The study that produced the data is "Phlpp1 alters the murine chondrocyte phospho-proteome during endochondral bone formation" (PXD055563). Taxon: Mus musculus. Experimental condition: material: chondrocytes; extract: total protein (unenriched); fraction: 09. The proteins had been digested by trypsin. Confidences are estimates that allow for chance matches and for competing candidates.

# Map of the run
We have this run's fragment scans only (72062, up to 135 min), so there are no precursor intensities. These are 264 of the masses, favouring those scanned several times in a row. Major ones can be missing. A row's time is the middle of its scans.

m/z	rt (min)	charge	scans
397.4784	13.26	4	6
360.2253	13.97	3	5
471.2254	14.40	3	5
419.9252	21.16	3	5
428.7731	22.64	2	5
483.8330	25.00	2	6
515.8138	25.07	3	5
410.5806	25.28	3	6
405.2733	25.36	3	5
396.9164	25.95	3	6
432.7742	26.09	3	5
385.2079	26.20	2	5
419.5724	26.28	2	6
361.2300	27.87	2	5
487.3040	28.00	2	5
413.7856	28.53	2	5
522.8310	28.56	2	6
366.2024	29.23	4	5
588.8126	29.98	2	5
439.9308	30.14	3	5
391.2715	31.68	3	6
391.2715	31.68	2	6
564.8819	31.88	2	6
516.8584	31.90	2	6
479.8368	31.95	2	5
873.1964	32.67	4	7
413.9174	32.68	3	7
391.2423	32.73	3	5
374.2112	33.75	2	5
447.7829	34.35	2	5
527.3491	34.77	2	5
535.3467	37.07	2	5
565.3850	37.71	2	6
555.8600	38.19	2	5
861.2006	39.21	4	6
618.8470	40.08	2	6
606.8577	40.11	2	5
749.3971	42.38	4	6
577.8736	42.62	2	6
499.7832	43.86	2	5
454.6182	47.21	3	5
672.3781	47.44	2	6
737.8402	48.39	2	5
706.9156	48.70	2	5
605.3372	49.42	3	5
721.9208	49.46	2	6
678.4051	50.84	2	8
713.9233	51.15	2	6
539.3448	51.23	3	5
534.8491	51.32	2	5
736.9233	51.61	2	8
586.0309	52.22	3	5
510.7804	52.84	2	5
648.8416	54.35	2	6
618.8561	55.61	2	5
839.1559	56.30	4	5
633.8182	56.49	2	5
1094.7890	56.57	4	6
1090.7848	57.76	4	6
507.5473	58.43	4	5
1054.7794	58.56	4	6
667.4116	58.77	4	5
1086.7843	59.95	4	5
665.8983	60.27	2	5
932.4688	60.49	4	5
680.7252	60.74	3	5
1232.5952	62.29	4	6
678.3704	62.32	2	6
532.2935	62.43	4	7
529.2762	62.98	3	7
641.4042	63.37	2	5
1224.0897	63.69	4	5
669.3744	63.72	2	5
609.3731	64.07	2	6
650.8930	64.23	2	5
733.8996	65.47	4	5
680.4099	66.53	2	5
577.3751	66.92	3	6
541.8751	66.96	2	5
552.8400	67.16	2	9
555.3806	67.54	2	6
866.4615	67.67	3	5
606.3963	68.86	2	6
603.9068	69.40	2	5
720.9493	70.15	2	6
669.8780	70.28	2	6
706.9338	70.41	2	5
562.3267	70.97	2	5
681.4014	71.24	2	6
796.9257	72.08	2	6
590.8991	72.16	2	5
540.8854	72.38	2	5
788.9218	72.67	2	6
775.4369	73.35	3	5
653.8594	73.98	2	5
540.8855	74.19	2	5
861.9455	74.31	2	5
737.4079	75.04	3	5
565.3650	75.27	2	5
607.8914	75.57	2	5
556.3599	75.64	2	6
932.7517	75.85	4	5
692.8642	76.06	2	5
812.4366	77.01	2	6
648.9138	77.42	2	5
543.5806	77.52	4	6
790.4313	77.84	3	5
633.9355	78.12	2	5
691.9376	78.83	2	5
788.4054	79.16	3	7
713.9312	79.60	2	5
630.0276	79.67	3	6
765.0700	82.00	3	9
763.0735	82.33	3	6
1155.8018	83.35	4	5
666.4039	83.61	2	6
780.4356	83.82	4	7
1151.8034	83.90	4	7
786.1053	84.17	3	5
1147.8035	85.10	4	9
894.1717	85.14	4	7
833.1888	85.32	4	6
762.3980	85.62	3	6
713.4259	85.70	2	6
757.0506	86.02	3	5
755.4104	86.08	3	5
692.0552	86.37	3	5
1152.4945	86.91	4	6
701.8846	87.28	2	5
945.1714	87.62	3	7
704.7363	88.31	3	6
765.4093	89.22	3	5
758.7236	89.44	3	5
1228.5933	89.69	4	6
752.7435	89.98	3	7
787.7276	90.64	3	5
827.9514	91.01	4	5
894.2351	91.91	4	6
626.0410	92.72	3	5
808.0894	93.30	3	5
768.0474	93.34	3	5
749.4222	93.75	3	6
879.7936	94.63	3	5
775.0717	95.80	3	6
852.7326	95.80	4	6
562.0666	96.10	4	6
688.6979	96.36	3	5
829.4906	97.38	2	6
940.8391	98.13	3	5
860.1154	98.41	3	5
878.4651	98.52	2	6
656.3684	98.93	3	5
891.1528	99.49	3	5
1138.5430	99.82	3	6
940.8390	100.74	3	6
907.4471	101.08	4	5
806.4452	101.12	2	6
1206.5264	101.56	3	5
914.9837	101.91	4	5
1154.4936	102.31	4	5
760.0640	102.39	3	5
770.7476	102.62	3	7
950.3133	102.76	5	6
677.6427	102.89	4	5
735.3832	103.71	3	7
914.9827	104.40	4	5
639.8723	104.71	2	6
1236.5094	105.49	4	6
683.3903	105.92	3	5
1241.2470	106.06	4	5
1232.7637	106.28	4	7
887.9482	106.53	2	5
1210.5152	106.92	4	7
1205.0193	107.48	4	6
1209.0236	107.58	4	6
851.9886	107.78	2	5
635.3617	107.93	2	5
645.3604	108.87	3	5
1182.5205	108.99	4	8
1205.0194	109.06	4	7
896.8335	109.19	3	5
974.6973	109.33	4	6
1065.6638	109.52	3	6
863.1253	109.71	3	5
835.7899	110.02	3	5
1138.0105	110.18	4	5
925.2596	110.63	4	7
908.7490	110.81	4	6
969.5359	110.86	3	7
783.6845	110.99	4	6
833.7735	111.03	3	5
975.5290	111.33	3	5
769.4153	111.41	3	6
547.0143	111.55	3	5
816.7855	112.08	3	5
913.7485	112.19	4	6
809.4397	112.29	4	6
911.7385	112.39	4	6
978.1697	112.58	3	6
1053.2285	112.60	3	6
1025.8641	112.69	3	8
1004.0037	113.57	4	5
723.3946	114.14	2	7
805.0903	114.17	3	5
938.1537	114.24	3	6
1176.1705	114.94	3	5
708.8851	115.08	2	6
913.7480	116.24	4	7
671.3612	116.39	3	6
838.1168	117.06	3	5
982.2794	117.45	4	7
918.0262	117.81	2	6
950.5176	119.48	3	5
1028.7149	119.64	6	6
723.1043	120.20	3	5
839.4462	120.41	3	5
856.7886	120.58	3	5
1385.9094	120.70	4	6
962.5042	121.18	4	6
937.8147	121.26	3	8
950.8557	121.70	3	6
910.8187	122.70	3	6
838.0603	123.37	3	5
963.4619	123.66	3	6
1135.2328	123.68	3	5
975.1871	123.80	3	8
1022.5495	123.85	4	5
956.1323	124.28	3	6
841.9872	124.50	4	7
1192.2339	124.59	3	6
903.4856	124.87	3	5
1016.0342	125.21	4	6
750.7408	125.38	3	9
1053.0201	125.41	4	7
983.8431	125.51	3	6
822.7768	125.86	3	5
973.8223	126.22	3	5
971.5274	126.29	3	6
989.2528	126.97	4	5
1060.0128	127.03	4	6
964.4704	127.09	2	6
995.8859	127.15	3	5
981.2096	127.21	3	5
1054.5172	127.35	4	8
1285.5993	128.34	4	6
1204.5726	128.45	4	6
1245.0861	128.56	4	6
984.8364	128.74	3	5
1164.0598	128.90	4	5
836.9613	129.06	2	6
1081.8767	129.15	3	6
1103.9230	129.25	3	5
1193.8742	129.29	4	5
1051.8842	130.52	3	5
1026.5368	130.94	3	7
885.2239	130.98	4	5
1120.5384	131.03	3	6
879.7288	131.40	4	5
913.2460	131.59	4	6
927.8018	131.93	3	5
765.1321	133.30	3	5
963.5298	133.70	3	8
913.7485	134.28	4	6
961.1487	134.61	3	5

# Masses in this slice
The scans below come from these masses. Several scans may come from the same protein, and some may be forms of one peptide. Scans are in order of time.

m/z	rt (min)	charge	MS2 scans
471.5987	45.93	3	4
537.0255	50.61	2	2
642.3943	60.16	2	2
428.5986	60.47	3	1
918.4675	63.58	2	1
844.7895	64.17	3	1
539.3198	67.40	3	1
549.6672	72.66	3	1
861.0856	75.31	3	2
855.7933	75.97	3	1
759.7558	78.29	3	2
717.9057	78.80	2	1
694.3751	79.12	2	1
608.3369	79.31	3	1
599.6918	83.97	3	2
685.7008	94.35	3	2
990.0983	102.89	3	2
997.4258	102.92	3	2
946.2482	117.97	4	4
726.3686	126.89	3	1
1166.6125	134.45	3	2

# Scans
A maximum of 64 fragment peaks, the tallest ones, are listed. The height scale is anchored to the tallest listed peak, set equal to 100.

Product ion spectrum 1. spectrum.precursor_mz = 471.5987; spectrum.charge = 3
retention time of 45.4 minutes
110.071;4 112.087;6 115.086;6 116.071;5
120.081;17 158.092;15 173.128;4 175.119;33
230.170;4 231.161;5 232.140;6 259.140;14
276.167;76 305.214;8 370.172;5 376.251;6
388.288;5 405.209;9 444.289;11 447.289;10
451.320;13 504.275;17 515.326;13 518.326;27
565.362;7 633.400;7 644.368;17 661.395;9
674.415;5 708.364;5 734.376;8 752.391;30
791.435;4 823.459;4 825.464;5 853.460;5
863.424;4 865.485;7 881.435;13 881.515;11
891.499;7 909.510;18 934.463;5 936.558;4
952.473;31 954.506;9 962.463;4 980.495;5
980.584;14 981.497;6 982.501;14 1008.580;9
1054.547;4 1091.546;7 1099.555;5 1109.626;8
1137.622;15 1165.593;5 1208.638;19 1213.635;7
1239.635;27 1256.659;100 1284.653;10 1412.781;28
Peak annotations: Imm-R-NH3 = 112.087, Imm-F = 120.081, y(1)-NH3+ = 158.092, y(1)+ = 175.119, b(1)++ = 231.161, y(2)-NH3+ = 259.140, y(2)+ = 276.167, whole tag = 305.214, y(3)+ = 405.209, y(4)+ = 504.275, b(2)-NH3+ = 515.326, a(3)+ = 633.400, b(3)-NH3+ = 644.368, b(3)+ = 661.395, y(6)-H2O+ = 734.376, y(6)+ = 752.391, b(4)-NH3+ = 791.435, y(7)-H2O+ = 863.424, y(7)+ = 881.435, a(5)+ = 881.515, b(5)-H2O+ = 891.499, b(5)+ = 909.510, y(8)-H2O+ = 934.463, y(8)+ = 952.473, a(6)+ = 980.584, b(6)+ = 1008.580, a(7)+ = 1109.626, b(7)+ = 1137.622, precursor+ = 1412.781
First choice: [TMTpro]-RAEFTVETR
Match probability: 99%
Next best: nothing close
From: Filamin-A (Flna, Q8BTM8)

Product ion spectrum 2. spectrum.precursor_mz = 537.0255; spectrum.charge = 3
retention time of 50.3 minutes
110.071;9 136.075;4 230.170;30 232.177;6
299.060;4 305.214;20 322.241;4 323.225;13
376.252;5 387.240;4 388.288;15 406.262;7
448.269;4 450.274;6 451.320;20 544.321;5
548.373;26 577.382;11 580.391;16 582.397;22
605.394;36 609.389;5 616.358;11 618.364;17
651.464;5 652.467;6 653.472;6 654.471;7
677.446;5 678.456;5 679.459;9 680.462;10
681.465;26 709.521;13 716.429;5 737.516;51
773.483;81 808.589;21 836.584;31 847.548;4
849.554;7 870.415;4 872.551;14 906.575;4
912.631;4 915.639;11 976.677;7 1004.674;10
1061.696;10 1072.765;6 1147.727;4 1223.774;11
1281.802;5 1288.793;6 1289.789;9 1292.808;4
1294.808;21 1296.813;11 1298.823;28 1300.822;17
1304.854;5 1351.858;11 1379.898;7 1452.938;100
Peak annotations: whole tag = 305.214, y(1)+ = 451.320, y(2)+ = 548.373, y(3)+ = 605.394, a(1)+ = 709.521, b(1)+ = 737.516, y(5)+ = 773.483, a(2)+ = 808.589, b(2)+ = 836.584, y(6)+ = 872.551, a(4)+ = 976.677, b(4)+ = 1004.674, b(5)+ = 1061.696
First choice: [TMTpro]-K[TMTpro]VPAGPK[TMTpro]
Match probability: 99%
Next best: nothing close
From: Large ribosomal subunit protein uL30 (Rpl7, P14148)

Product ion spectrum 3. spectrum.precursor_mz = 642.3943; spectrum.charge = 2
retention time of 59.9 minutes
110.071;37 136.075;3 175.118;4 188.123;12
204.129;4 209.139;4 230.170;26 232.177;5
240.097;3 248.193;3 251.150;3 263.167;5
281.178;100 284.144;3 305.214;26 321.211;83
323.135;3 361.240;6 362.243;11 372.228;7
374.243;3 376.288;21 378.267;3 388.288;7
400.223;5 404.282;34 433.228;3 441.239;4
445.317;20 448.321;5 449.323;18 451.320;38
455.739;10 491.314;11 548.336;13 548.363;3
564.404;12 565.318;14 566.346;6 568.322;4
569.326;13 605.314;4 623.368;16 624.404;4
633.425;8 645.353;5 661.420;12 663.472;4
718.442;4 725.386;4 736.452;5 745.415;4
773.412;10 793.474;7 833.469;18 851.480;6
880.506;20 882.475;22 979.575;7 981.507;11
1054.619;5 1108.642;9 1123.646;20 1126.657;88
Peak annotations: whole tag = 305.214, a(1)+ = 376.288, b(1)+ = 404.282, y(1)+ = 451.320, b(2)+ = 491.314, b(3)+ = 548.336, y(2)+ = 566.346, y(3)+ = 623.368, a(4)+ = 633.425, b(4)+ = 661.420, b(5)+ = 718.442, y(4)+ = 736.452, y(5)+ = 793.474, b(6)+ = 833.469, y(6)+ = 880.506
First choice: [TMTpro]-VSGLGDK[TMTpro]
Match probability: 99%
Next best: nothing close
From: Filamin-A (Flna, Q8BTM8)

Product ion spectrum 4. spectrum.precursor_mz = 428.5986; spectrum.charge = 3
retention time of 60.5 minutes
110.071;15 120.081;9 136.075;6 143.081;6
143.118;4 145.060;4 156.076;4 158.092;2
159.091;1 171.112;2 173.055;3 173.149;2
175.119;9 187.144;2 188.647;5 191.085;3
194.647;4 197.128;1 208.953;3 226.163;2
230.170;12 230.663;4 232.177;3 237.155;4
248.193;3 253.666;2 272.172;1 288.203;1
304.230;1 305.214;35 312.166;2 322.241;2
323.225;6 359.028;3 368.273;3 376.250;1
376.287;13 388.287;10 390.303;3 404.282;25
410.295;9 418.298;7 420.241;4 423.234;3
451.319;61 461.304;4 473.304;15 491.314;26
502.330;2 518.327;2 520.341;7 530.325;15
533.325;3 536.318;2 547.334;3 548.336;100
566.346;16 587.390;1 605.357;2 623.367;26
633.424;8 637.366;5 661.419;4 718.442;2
The same neutral mass as scan 3, in a different charge state. Recurring here: that scan's b(1)+, b(2)+, b(3)+, b(4)+, b(5)+, y(1)+, y(2)+ and y(3)+.
Peak annotations: GL-CO internal = 143.118, SG internal = 145.060, GL internal = 171.112, GD internal = 173.055, y(1)++ = 226.163, whole tag = 305.214, a(1)+ = 376.287, b(1)+ = 404.282, y(1)+ = 451.319, b(2)-H2O+ = 473.304, b(2)+ = 491.314, a(3)+ = 520.341, b(3)-H2O+ = 530.325, b(3)+ = 548.336, y(2)+ = 566.346, y(3)-H2O+ = 605.357, y(3)+ = 623.367, a(4)+ = 633.424, b(4)+ = 661.419, b(5)+ = 718.442
First choice: [TMTpro]-VSGLGDK[TMTpro]
Match probability: 98%
Next best: nothing close
From: Filamin-A (Flna, Q8BTM8)

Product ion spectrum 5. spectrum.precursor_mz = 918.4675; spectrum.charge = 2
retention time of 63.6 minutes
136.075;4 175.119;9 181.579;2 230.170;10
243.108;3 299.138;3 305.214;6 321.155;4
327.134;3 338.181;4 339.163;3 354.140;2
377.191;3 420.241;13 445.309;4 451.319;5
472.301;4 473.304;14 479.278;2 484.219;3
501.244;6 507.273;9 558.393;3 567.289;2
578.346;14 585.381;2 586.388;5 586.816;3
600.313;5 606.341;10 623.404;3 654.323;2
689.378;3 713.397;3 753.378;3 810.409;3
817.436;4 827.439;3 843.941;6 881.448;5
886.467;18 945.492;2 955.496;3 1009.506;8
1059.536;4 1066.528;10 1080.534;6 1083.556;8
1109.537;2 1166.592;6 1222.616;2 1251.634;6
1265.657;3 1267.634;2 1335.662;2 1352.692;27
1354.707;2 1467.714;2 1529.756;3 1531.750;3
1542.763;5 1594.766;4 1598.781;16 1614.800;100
Peak annotations: Imm-Y = 136.075, y(1)+ = 175.119, whole tag = 305.214, y(2)-NH3+ = 321.155, y(2)+ = 338.181, b(1)+ = 420.241, a(2)+ = 479.278, y(3)-NH3+ = 484.219, y(3)+ = 501.244, b(2)+ = 507.273, a(3)+ = 578.346, y(4)+ = 600.313, b(3)+ = 606.341, b(4)-CH4SO+ = 689.378, y(5)+ = 713.397, b(4)+ = 753.378, y(6)-NH3+ = 810.409, b(5)-CH4SO+ = 817.436, y(6)+ = 827.439, precursor-CH4SO++ = 886.467, b(6)-CH4SO+ = 945.492, y(7)+ = 955.496, b(7)-CH4SO+ = 1059.536, y(8)-NH3+ = 1066.528, y(8)+ = 1083.556, y(9)-CH4SO+ = 1166.592, y(10)-CH4SO+ = 1265.657, y(11)-CH4SO+ = 1352.692
First choice: [TMTpro]-DSVM[Oxidation]QQNLVYYR
Match probability: 99%
Next best: nothing close
From: Endoplasmic reticulum protein SC65 (P3h4, Q8K2B0)

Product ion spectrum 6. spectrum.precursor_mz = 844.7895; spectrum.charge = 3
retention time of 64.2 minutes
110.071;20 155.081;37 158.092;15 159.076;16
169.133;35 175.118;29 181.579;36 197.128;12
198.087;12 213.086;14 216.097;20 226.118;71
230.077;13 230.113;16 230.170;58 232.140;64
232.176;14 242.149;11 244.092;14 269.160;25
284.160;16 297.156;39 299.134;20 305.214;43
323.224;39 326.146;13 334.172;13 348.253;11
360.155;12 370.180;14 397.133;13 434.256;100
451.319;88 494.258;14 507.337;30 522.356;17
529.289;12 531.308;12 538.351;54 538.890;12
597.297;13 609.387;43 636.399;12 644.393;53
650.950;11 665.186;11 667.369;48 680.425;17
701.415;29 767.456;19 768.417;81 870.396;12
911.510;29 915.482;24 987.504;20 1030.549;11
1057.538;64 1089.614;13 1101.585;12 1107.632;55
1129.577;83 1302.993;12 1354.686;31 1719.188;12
Peak annotations: GSA-H2O internal = 198.087, GSA internal = 216.097, APG internal = 226.118, SAA internal = 230.113, DGA internal = 244.092, PVS internal = 284.160, GAAP internal = 297.156, whole tag = 305.214, b(1)+ = 434.256, y(1)+ = 451.319, b(2)+ = 531.308, y(2)+ = 538.351, y(3)+ = 609.387, b(3)+ = 644.393, y(4)+ = 680.425, b(4)+ = 701.415, y(5)+ = 767.456, y(7)+ = 911.510, b(7)+ = 987.504, y(9)-H2O+ = 1089.614, a(9)+ = 1101.585, y(9)+ = 1107.632, b(9)+ = 1129.577, b(12)+ = 1354.686
First choice: [TMTpro]-EPLGNDGAAPGAAPVSGSAASK[TMTpro]
Match probability: 99%
Next best: nothing close
From: Vacuolar protein sorting-associated protein 11 homolog (Vps11, Q91W86)

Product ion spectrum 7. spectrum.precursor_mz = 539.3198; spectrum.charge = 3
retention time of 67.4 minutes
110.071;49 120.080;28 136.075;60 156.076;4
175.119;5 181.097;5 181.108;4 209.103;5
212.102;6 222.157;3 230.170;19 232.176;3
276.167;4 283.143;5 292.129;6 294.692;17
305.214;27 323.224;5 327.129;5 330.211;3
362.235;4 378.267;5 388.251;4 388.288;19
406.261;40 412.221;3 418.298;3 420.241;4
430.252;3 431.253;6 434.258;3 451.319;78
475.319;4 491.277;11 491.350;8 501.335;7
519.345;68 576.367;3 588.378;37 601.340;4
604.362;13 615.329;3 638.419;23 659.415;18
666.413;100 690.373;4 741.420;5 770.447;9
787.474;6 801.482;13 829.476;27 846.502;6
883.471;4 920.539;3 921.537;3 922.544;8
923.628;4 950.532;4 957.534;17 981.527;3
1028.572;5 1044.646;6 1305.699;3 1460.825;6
Peak annotations: Imm-H = 110.071, Imm-F = 120.080, Imm-Y = 136.075, AH-CO internal = 181.108, AH internal = 209.103, YQ internal = 292.129, y(2)++ = 294.692, whole tag = 305.214, y(3)++ = 330.211, a(1)+ = 378.267, b(1)+ = 406.261, y(1)+ = 451.319, a(2)+ = 491.350, b(2)-H2O+ = 501.335, b(2)+ = 519.345, y(2)+ = 588.378, a(3)+ = 638.419, y(3)+ = 659.415, b(3)+ = 666.413, y(4)-NH3+ = 770.447, y(4)+ = 787.474, a(4)+ = 801.482, b(4)+ = 829.476, y(5)+ = 950.532, b(5)+ = 957.534, b(6)+ = 1028.572
First choice: [TMTpro]-TLFYQAHK[TMTpro]
Match probability: 99%
Next best: nothing close
From: Neutral alpha-glucosidase AB (Ganab, Q8BHN3)

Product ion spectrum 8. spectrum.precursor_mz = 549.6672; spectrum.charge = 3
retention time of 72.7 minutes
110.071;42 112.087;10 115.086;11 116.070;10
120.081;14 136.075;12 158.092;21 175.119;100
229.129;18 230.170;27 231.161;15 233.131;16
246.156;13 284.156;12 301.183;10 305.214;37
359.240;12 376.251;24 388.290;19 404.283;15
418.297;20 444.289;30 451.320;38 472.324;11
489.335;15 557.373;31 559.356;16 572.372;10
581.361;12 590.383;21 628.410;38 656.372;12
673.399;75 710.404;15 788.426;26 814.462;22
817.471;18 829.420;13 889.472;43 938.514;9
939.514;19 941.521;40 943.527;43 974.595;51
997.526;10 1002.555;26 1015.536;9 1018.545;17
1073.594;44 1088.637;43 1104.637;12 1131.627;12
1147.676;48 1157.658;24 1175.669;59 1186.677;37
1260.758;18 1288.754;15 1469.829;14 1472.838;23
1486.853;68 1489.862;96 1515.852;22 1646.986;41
Peak annotations: Imm-R-NH3 = 112.087, y(1)-NH3+ = 158.092, y(1)+ = 175.119, y(2)-NH3+ = 229.129, b(1)++ = 231.161, y(2)+ = 246.156, whole tag = 305.214, y(3)+ = 359.240, y(4)+ = 472.324, b(2)-NH3+ = 557.373, y(5)+ = 559.356, b(3)-NH3+ = 628.410, y(6)-NH3+ = 656.372, y(6)+ = 673.399, y(7)+ = 788.426, y(8)+ = 889.472, b(6)+ = 974.595, y(9)+ = 1002.555, y(10)+ = 1073.594, b(7)+ = 1088.637, a(8)+ = 1147.676, b(8)-H2O+ = 1157.658, b(8)+ = 1175.669, y(11)+ = 1186.677, a(9)+ = 1260.758, b(9)+ = 1288.754, precursor+ = 1646.986
First choice: [TMTpro]-RIALTDNSLIAR
Match probability: 99%
Next best: nothing close
From: Large ribosomal subunit protein uL30 (Rpl7, P14148)

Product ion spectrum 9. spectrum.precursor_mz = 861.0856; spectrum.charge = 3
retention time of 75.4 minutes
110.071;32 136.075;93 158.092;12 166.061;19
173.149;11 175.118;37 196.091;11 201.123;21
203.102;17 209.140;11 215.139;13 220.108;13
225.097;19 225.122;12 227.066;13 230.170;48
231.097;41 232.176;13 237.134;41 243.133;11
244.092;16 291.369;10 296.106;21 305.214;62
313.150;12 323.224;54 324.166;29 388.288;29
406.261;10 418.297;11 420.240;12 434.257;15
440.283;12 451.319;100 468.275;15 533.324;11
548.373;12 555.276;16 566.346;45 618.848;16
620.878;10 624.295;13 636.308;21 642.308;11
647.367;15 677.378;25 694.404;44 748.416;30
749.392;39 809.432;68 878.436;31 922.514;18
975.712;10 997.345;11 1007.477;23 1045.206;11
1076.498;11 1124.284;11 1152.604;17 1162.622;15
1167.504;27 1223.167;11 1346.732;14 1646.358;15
Peak annotations: Imm-H = 110.071, Imm-Y = 136.075, VT internal = 201.123, TE-CO internal = 203.102, a(2)+ = 209.140, LE-CO internal = 215.139, HS internal = 225.097, LE-H2O internal = 225.122, TE internal = 231.097, b(2)+ = 237.134, LE internal = 243.133, DQ internal = 244.092, whole tag = 305.214, PSGA internal = 313.150, b(3)+ = 324.166, y(1)+ = 451.319, PSGALE internal = 555.276, y(2)+ = 566.346, b(7)+ = 636.308, y(3)-NH3+ = 677.378, y(3)+ = 694.404, b(8)+ = 749.392, y(4)+ = 809.432, b(9)+ = 878.436, y(5)+ = 922.514, b(10)+ = 1007.477, y(7)+ = 1152.604, b(11)+ = 1167.504
First choice: VHSPSGALEEC[Carbamidomethyl]YVTEIDQDK[TMTpro]
Match probability: 99%
Next best: nothing close
From: Filamin-A (Flna, Q8BTM8)

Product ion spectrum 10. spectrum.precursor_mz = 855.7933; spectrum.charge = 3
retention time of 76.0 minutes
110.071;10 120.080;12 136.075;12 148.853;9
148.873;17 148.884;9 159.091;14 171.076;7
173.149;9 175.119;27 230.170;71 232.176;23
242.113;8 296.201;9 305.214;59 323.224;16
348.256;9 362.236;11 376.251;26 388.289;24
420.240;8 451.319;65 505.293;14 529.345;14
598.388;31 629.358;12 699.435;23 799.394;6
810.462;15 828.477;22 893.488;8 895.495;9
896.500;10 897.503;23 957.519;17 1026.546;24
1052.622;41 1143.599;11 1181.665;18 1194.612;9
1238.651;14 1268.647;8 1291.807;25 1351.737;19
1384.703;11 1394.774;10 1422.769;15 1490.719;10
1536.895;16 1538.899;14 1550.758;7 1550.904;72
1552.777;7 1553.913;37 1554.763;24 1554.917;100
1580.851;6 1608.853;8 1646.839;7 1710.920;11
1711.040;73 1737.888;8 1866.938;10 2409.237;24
Peak annotations: Imm-F = 120.080, Imm-W = 159.091, P[Oxidation]GA internal = 242.113, whole tag = 305.214, a(1)+ = 348.256, b(1)+ = 376.251, y(1)+ = 451.319, b(2)+ = 505.293, y(2)+ = 598.388, y(3)+ = 699.435, y(4)-H2O+ = 810.462, y(4)+ = 828.477, y(5)+ = 957.519, b(4)+ = 1052.622, y(6)+ = 1143.599, b(5)+ = 1181.665, b(7)+ = 1351.737, y(9)+ = 1384.703, a(8)+ = 1394.774, b(8)+ = 1422.769, a(9)+ = 1580.851, b(9)+ = 1608.853, b(10)+ = 1737.888, b(11)+ = 1866.938
First choice: [TMTpro]-AEK[TMTpro]DEP[Oxidation]GAWEETFK[TMTpro]
Match probability: 75%
Next best: nothing close
From: Neutral alpha-glucosidase AB (Ganab, Q8BHN3), if the peptide is right

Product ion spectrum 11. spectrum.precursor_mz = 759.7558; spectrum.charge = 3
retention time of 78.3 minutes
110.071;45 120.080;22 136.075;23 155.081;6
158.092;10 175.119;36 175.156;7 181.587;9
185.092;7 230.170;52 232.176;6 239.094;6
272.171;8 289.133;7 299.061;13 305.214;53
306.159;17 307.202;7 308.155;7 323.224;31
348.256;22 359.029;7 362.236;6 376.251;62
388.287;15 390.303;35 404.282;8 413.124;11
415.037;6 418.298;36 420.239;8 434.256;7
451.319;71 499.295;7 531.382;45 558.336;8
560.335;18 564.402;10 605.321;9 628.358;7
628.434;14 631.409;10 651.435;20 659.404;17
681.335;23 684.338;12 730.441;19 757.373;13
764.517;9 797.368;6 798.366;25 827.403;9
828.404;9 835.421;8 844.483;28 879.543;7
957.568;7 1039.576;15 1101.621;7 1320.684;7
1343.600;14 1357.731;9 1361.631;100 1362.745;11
Peak annotations: Imm-H = 110.071, whole tag = 305.214, a(1)+ = 348.256, b(1)+ = 376.251, HC[Carbamidomethyl]D internal = 413.124, y(1)+ = 451.319, b(3)+ = 560.335, y(2)+ = 564.402, a(4)+ = 631.409, y(3)+ = 651.435, b(4)+ = 659.404, b(5)+ = 730.441, b(12)++ = 757.373, y(4)+ = 764.517, b(6)+ = 844.483, y(5)+ = 879.543, b(7)+ = 957.568, y(6)+ = 1039.576, b(9)+ = 1101.621, y(9)+ = 1320.684
First choice: [TMTpro]-APSVANIGSHC[Carbamidomethyl]DLSLK[TMTpro]
Match probability: 99%
Next best: nothing close
From: Filamin-A (Flna, Q8BTM8)

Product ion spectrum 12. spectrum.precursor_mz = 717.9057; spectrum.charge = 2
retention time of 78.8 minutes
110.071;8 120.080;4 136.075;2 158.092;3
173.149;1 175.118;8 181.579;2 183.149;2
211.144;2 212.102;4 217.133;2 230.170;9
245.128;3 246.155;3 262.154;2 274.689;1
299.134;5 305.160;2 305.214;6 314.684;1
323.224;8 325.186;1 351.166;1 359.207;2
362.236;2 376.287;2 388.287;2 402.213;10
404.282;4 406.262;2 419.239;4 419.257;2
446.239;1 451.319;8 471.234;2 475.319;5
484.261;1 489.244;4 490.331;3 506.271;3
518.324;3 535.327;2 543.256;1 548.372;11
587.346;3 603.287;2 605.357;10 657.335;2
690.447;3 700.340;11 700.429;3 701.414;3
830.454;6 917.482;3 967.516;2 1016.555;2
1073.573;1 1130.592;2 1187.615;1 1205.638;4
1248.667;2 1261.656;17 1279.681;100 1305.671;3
Peak annotations: Imm-F = 120.080, y(1)-NH3+ = 158.092, y(1)+ = 175.118, PNS internal = 299.134, y(2)-NH3+ = 305.160, whole tag = 305.214, IPN internal = 325.186, b(1)+ = 362.236, y(3)-NH3+ = 402.213, y(3)+ = 419.239, b(2)+ = 419.257, y(4)-NH3+ = 489.244, a(3)+ = 490.331, y(4)+ = 506.271, b(3)+ = 518.324, PNSPF internal = 543.256, b(4)-H2O+ = 587.346, y(5)-NH3+ = 603.287, b(4)+ = 605.357, y(6)-NH3+ = 700.340, b(5)-H2O+ = 700.429, y(7)+ = 830.454, y(8)+ = 917.482, y(10)+ = 1073.573
First choice: [TMTpro]-GGVSIPNSPFR
Match probability: 99%
Next best: nothing close
From: Filamin-A (Flna, Q8BTM8)

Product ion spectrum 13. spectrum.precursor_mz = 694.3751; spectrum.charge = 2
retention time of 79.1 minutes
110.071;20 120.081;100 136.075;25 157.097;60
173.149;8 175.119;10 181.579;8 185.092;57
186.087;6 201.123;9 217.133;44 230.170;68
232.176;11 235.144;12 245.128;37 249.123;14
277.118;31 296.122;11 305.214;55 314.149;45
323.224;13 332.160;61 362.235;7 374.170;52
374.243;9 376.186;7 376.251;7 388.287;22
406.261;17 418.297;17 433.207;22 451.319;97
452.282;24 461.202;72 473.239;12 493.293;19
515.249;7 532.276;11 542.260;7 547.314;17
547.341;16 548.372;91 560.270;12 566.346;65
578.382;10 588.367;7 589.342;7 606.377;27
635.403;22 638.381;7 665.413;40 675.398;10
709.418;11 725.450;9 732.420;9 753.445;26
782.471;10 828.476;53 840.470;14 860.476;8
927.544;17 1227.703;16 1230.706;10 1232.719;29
Peak annotations: Imm-F = 120.081, Imm-Y = 136.075, a(2)+ = 157.097, b(2)+ = 185.092, PF-CO internal = 217.133, PF internal = 245.128, FE-CO internal = 249.123, FE internal = 277.118, whole tag = 305.214, b(3)-H2O+ = 314.149, b(3)+ = 332.160, PFE internal = 374.170, FEV internal = 376.186, a(4)+ = 433.207, y(1)+ = 451.319, b(4)+ = 461.202, PFEV internal = 473.239, a(5)+ = 532.276, b(5)-H2O+ = 542.260, b(5)+ = 560.270, y(2)+ = 566.346, y(3)+ = 665.413, y(4)+ = 828.476, y(5)+ = 927.544
First choice: SPFEVYVDK[TMTpro]
Match probability: 99%
Next best: nothing close
From: Filamin-A (Flna, Q8BTM8)

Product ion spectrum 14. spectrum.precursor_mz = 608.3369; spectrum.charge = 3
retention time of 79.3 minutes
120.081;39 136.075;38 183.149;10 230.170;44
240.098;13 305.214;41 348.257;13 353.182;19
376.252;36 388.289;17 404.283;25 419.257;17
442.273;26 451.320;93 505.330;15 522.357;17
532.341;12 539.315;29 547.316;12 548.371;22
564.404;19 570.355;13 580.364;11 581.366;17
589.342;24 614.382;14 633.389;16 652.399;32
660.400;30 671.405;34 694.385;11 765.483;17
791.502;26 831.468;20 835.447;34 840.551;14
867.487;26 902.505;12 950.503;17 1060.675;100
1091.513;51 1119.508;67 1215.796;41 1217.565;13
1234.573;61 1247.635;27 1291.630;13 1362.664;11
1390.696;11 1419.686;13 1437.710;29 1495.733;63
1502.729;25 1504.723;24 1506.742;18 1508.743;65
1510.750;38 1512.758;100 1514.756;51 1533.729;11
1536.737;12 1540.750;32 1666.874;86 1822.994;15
Peak annotations: Imm-F = 120.081, Imm-Y = 136.075, whole tag = 305.214, a(1)+ = 348.257, b(1)+ = 376.252, y(1)+ = 451.320, b(3)+ = 547.316, y(2)+ = 548.371, b(4)+ = 694.385, y(5)+ = 867.487, precursor+ = 1822.994
First choice: [TMTpro]-AGNFYVPAEPK[TMTpro] with a sodium ion in place of a proton (+21.982 Da); the site is not settled
Match probability: 65%
Next best: nothing close
From: Large ribosomal subunit protein uL30 (Rpl7, P14148), if the peptide is right

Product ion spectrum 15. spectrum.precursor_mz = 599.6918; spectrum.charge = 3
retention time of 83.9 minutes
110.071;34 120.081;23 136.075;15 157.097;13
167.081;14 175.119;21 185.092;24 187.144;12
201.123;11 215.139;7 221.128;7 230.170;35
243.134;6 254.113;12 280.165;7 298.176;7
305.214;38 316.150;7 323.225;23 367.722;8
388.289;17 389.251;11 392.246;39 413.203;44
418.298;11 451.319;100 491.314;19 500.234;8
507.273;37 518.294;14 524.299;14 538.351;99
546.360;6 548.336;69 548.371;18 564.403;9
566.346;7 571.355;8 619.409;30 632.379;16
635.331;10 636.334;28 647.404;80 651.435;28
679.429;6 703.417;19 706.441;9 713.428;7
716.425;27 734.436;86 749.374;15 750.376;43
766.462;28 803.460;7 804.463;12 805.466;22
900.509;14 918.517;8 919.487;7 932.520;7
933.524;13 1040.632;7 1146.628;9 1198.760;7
Peak annotations: VG internal = 157.097, SP-H2O internal = 167.081, SP internal = 185.092, SL internal = 201.123, PSL-H2O internal = 280.165, PSL internal = 298.176, whole tag = 305.214, SLD internal = 316.150, b(1)+ = 392.246, PSLD internal = 413.203, y(1)+ = 451.319, b(2)+ = 491.314, y(2)+ = 538.351, b(3)+ = 548.336, a(4)+ = 619.409, b(4)+ = 647.404, y(3)+ = 651.435, y(11)++ = 703.417, a(5)+ = 706.441, b(5)-H2O+ = 716.425, b(5)+ = 734.436, y(4)+ = 766.462, b(7)-H2O+ = 900.509, b(7)+ = 918.517, b(9)+ = 1146.628
First choice: [TMTpro]-SVGVSPSLDLSK[TMTpro]
Match probability: 99%
Next best: nothing close
From: Filamin-A (Flna, Q8BTM8)

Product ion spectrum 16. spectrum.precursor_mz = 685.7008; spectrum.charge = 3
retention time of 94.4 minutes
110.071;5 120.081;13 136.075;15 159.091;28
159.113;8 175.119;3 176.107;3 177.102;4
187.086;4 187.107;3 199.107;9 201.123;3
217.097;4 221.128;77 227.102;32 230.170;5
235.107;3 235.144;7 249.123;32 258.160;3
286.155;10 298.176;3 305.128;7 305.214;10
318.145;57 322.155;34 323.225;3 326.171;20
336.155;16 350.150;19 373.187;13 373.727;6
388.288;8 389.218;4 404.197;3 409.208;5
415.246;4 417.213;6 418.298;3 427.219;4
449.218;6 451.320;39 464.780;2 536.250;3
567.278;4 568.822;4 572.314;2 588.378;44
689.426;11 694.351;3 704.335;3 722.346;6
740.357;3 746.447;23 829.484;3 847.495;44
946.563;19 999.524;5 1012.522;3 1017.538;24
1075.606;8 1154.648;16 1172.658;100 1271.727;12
Peak annotations: Imm-H = 110.071, Imm-F = 120.081, Imm-Y = 136.075, Imm-W = 159.091, SV-CO internal = 159.113, SV internal = 187.107, PE-CO internal = 199.107, VT internal = 201.123, FS-H2O internal = 217.097, a(2)+ = 221.128, PE internal = 227.102, FS internal = 235.107, b(2)+ = 249.123, VW-CO internal = 258.160, VW internal = 286.155, whole tag = 305.214, b(3)-H2O+ = 318.145, WY-CO internal = 322.155, VPE internal = 326.171, b(3)+ = 336.155, WY internal = 350.150, SVW internal = 373.187, y(4)++ = 373.727, y(5)-H2O++ = 415.246, b(4)-H2O+ = 417.213, PEVT internal = 427.219, VWY internal = 449.218, y(1)+ = 451.320, y(6)-H2O++ = 464.780, SVWY internal = 536.250, y(2)+ = 588.378, y(3)+ = 689.426, y(4)+ = 746.447, y(5)-H2O+ = 829.484, y(5)+ = 847.495, y(6)+ = 946.563, y(7)+ = 1075.606, y(8)-H2O+ = 1154.648, y(8)+ = 1172.658, y(9)+ = 1271.727
First choice: TFSVWYVPEVTGTHK[TMTpro]
Match probability: 99%
Next best: nothing close
From: Filamin-A (Flna, Q8BTM8)

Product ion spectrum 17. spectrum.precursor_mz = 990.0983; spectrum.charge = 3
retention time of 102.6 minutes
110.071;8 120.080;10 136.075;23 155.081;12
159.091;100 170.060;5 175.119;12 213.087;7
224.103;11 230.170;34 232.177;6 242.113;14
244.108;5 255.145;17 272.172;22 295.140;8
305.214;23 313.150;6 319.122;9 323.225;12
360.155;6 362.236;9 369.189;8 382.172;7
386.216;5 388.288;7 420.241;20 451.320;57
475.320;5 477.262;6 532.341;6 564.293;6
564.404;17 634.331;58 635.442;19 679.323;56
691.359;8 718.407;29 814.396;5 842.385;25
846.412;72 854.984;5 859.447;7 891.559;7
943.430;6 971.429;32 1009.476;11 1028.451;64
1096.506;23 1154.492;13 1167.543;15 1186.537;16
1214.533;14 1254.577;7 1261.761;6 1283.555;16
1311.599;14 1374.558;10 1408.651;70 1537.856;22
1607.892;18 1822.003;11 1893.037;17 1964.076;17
Peak annotations: Imm-F = 120.080, Imm-Y = 136.075, PG internal = 155.081, Imm-W = 159.091, y(1)+ = 175.119, PD internal = 213.087, PGS-H2O internal = 224.103, PGS internal = 242.113, GW internal = 244.108, y(2)-NH3+ = 255.145, y(2)+ = 272.172, TNP-H2O internal = 295.140, whole tag = 305.214, TNP internal = 313.150, PDF internal = 360.155, y(3)-NH3+ = 369.189, y(3)+ = 386.216, b(1)+ = 420.241, b(2)+ = 477.262, b(3)+ = 564.293, y(5)+ = 634.331, b(4)+ = 679.323, a(5)+ = 814.396, b(5)+ = 842.385, y(7)+ = 846.412, a(6)+ = 943.430, b(6)+ = 971.429, y(8)+ = 1009.476, b(7)+ = 1028.451, y(9)+ = 1096.506, y(10)+ = 1167.543, a(8)+ = 1186.537, b(8)+ = 1214.533, y(11)+ = 1254.577, y(12)+ = 1311.599, b(9)+ = 1374.558, y(13)+ = 1408.651
First choice: [TMTpro]-DGSDYEGWC[Carbamidomethyl]WPGSASYPDFTNPR
Match probability: 99%
Next best: nothing close
From: Neutral alpha-glucosidase AB (Ganab, Q8BHN3)

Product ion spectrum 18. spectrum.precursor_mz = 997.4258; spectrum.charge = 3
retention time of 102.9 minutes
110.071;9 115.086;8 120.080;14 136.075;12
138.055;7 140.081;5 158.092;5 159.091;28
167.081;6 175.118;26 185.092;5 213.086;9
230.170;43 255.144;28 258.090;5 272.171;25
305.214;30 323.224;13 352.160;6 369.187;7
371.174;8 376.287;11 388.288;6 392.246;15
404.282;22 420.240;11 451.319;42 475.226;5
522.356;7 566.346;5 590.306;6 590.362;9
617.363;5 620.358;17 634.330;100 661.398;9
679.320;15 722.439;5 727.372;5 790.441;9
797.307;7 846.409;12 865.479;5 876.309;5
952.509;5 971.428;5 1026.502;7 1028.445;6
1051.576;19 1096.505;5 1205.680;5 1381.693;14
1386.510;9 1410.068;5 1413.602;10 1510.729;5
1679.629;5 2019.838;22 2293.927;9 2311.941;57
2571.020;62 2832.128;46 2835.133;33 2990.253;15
Peak annotations: no assignments
First choice: not identified

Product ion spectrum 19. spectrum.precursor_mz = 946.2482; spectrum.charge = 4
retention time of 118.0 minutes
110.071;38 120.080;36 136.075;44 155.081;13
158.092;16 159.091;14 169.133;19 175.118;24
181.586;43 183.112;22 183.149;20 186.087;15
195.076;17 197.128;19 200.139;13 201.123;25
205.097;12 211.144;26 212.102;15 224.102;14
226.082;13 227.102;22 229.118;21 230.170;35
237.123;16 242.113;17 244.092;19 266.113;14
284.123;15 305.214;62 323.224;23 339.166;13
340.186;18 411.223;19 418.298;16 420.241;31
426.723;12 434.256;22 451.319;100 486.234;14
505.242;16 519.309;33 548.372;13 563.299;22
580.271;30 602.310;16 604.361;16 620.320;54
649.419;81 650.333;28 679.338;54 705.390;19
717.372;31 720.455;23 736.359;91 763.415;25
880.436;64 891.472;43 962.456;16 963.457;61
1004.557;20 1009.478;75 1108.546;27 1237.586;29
Peak annotations: Imm-F = 120.080, Imm-Y = 136.075, PGS-H2O internal = 224.102, PGS internal = 242.113, EGP-H2O internal = 266.113, EGP internal = 284.123, whole tag = 305.214, PGSP internal = 339.166, PLE internal = 340.186, PLEA internal = 411.223, b(1)+ = 434.256, y(1)+ = 451.319, PGSPF internal = 486.234, b(2)+ = 563.299, b(3)-H2O+ = 602.310, b(3)+ = 620.320, y(3)+ = 649.419, b(4)+ = 717.372, y(4)+ = 720.455, b(5)+ = 880.436, b(6)+ = 1009.478, b(7)+ = 1108.546, b(8)+ = 1237.586
First choice: [TMTpro]-EEGPYEVEVTYDGVPVPGSPFPLEAVAPTK[TMTpro]
Match probability: 90%
Next best: nothing close
From: Filamin-A (Flna, Q8BTM8)

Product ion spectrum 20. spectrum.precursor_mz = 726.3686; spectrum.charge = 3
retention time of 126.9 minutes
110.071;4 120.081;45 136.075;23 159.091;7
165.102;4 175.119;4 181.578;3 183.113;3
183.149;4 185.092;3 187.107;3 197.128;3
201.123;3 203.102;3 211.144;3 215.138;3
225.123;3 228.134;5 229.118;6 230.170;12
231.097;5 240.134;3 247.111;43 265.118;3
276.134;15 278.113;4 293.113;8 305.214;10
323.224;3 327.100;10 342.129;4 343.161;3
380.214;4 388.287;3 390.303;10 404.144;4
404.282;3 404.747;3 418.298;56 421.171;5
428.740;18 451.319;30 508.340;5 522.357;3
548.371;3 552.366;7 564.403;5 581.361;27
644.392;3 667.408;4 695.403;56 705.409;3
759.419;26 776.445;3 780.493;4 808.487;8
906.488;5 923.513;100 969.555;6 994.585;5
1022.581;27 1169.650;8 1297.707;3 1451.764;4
Peak annotations: Imm-F = 120.081, Imm-Y = 136.075, LD-CO internal = 201.123, NL internal = 228.134, LD internal = 229.118, y(2)+ = 247.111, YE-CO internal = 265.118, FQ internal = 276.134, YN internal = 278.113, YE internal = 293.113, whole tag = 305.214, NLD internal = 343.161, a(1)+ = 390.303, b(1)+ = 418.298, QYE internal = 421.171, b(2)+ = 581.361, a(3)+ = 667.408, b(3)+ = 695.403, a(4)+ = 780.493, b(4)+ = 808.487, b(5)-NH3+ = 906.488, b(5)+ = 923.513, a(6)+ = 994.585, b(6)+ = 1022.581, b(7)+ = 1169.650, b(8)+ = 1297.707
First choice: [TMTpro]-LYNLDVFQYELNNPM
Match probability: 99%
Next best: nothing close
From: Neutral alpha-glucosidase AB (Ganab, Q8BHN3)

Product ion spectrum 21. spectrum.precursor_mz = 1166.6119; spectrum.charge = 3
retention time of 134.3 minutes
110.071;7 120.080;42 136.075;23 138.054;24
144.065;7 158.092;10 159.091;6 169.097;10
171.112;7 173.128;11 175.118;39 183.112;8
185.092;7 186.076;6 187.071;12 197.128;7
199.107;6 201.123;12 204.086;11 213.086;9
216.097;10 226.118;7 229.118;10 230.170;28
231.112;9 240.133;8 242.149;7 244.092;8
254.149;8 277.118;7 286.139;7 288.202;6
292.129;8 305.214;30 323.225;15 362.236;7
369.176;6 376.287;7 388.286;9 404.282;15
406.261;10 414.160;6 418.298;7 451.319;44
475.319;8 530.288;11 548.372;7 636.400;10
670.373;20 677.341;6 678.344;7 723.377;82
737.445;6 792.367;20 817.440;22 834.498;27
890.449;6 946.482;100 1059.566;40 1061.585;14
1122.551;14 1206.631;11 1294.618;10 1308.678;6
Peak annotations: Imm-F = 120.080, Imm-Y = 136.075, GEV internal = 286.139, whole tag = 305.214, b(1)+ = 406.261, y(1)+ = 451.319, y(7)-H2O++ = 530.288, y(3)+ = 636.400, b(3)+ = 670.373, y(4)+ = 737.445, b(4)+ = 817.440, y(5)+ = 834.498, b(5)+ = 946.482, b(6)+ = 1059.566, b(7)+ = 1206.631
First choice: [TMTpro]-TTYFEIFTAGAGMGEVEVVIQDPTGQK[TMTpro] via the M+1 peak
Match probability: 90%
Next best: nothing close
From: Filamin-A (Flna, Q8BTM8)

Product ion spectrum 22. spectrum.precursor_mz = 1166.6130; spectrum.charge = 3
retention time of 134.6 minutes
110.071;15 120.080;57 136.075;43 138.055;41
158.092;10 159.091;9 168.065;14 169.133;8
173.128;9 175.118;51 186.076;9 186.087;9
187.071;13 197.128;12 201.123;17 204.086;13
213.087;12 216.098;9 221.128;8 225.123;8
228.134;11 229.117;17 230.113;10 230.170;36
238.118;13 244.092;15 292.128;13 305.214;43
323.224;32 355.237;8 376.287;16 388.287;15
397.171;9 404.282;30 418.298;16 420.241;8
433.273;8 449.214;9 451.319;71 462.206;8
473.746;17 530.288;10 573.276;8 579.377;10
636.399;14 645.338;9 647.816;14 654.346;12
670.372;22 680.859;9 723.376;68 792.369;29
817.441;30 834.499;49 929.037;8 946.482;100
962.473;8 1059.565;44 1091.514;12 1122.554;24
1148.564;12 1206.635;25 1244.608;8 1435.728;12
Peak annotations: Imm-F = 120.080, Imm-Y = 136.075, GAG internal = 186.087, TAG internal = 230.113, whole tag = 305.214, y(1)+ = 451.319, y(7)-H2O++ = 530.288, y(2)+ = 579.377, y(3)+ = 636.399, b(3)+ = 670.372, b(4)+ = 817.441, y(5)+ = 834.499, b(5)+ = 946.482, b(6)+ = 1059.565, b(7)+ = 1206.635, b(10)+ = 1435.728
First choice: [TMTpro]-TTYFEIFTAGAGMGEVEVVIQDPTGQK[TMTpro] via the M+1 peak
Match probability: 90%
Next best: nothing close
From: Filamin-A (Flna, Q8BTM8)

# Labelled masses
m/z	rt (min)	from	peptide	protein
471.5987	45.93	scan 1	[TMTpro]-RAEFTVETR	Flna
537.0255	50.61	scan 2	[TMTpro]-K[TMTpro]VPAGPK[TMTpro]	Rpl7
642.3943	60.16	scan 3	[TMTpro]-VSGLGDK[TMTpro]	Flna
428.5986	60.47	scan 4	[TMTpro]-VSGLGDK[TMTpro]	Flna
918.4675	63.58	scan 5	[TMTpro]-DSVM[Oxidation]QQNLVYYR	P3h4
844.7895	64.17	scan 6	[TMTpro]-EPLGNDGAAPGAAPVSGSAASK[TMTpro]	Vps11
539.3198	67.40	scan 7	[TMTpro]-TLFYQAHK[TMTpro]	Ganab
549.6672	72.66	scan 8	[TMTpro]-RIALTDNSLIAR	Rpl7
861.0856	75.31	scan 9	VHSPSGALEEC[Carbamidomethyl]YVTEIDQDK[TMTpro]	Flna
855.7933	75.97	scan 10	[TMTpro]-AEK[TMTpro]DEP[Oxidation]GAWEETFK[TMTpro] (uncertain)	Ganab, if the peptide is right
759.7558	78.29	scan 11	[TMTpro]-APSVANIGSHC[Carbamidomethyl]DLSLK[TMTpro]	Flna
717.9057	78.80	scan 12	[TMTpro]-GGVSIPNSPFR	Flna
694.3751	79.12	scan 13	SPFEVYVDK[TMTpro]	Flna
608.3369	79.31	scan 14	[TMTpro]-AGNFYVPAEPK[TMTpro] with a sodium ion in place of a proton (+21.982 Da); the site is not settled (uncertain)	Rpl7, if the peptide is right
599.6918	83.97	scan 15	[TMTpro]-SVGVSPSLDLSK[TMTpro]	Flna
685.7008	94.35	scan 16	TFSVWYVPEVTGTHK[TMTpro]	Flna
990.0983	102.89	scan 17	[TMTpro]-DGSDYEGWC[Carbamidomethyl]WPGSASYPDFTNPR	Ganab
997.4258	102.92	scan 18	not assigned	-
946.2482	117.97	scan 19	[TMTpro]-EEGPYEVEVTYDGVPVPGSPFPLEAVAPTK[TMTpro]	Flna
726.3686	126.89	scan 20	[TMTpro]-LYNLDVFQYELNNPM	Ganab
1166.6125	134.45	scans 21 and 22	[TMTpro]-TTYFEIFTAGAGMGEVEVVIQDPTGQK[TMTpro] via the M+1 peak	Flna

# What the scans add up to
- Scans 1, 3, 4, 9, 11, 12, 13, 15, 16, 19, 21 and 22: 10 peptides of Filamin-A (Flna, Q8BTM8). These scans cover residues 301-309, 341-355, 368-376, 401-427, 750-760, 962-973, 976-982, 1037-1066, 2150-2165 and 2368-2387 of its 2647 residues.
- Scans 2 and 8: 2 peptides of Large ribosomal subunit protein uL30 (Rpl7, P14148). These scans cover residues 21-27 and 188-199 of its 270 residues. Scan 14 may belong here too.
- Scans 7, 17 and 20: 3 peptides of Neutral alpha-glucosidase AB (Ganab, Q8BHN3). These scans cover residues 279-293, 494-516 and 713-720 of its 944 residues. Scan 10 may belong here too.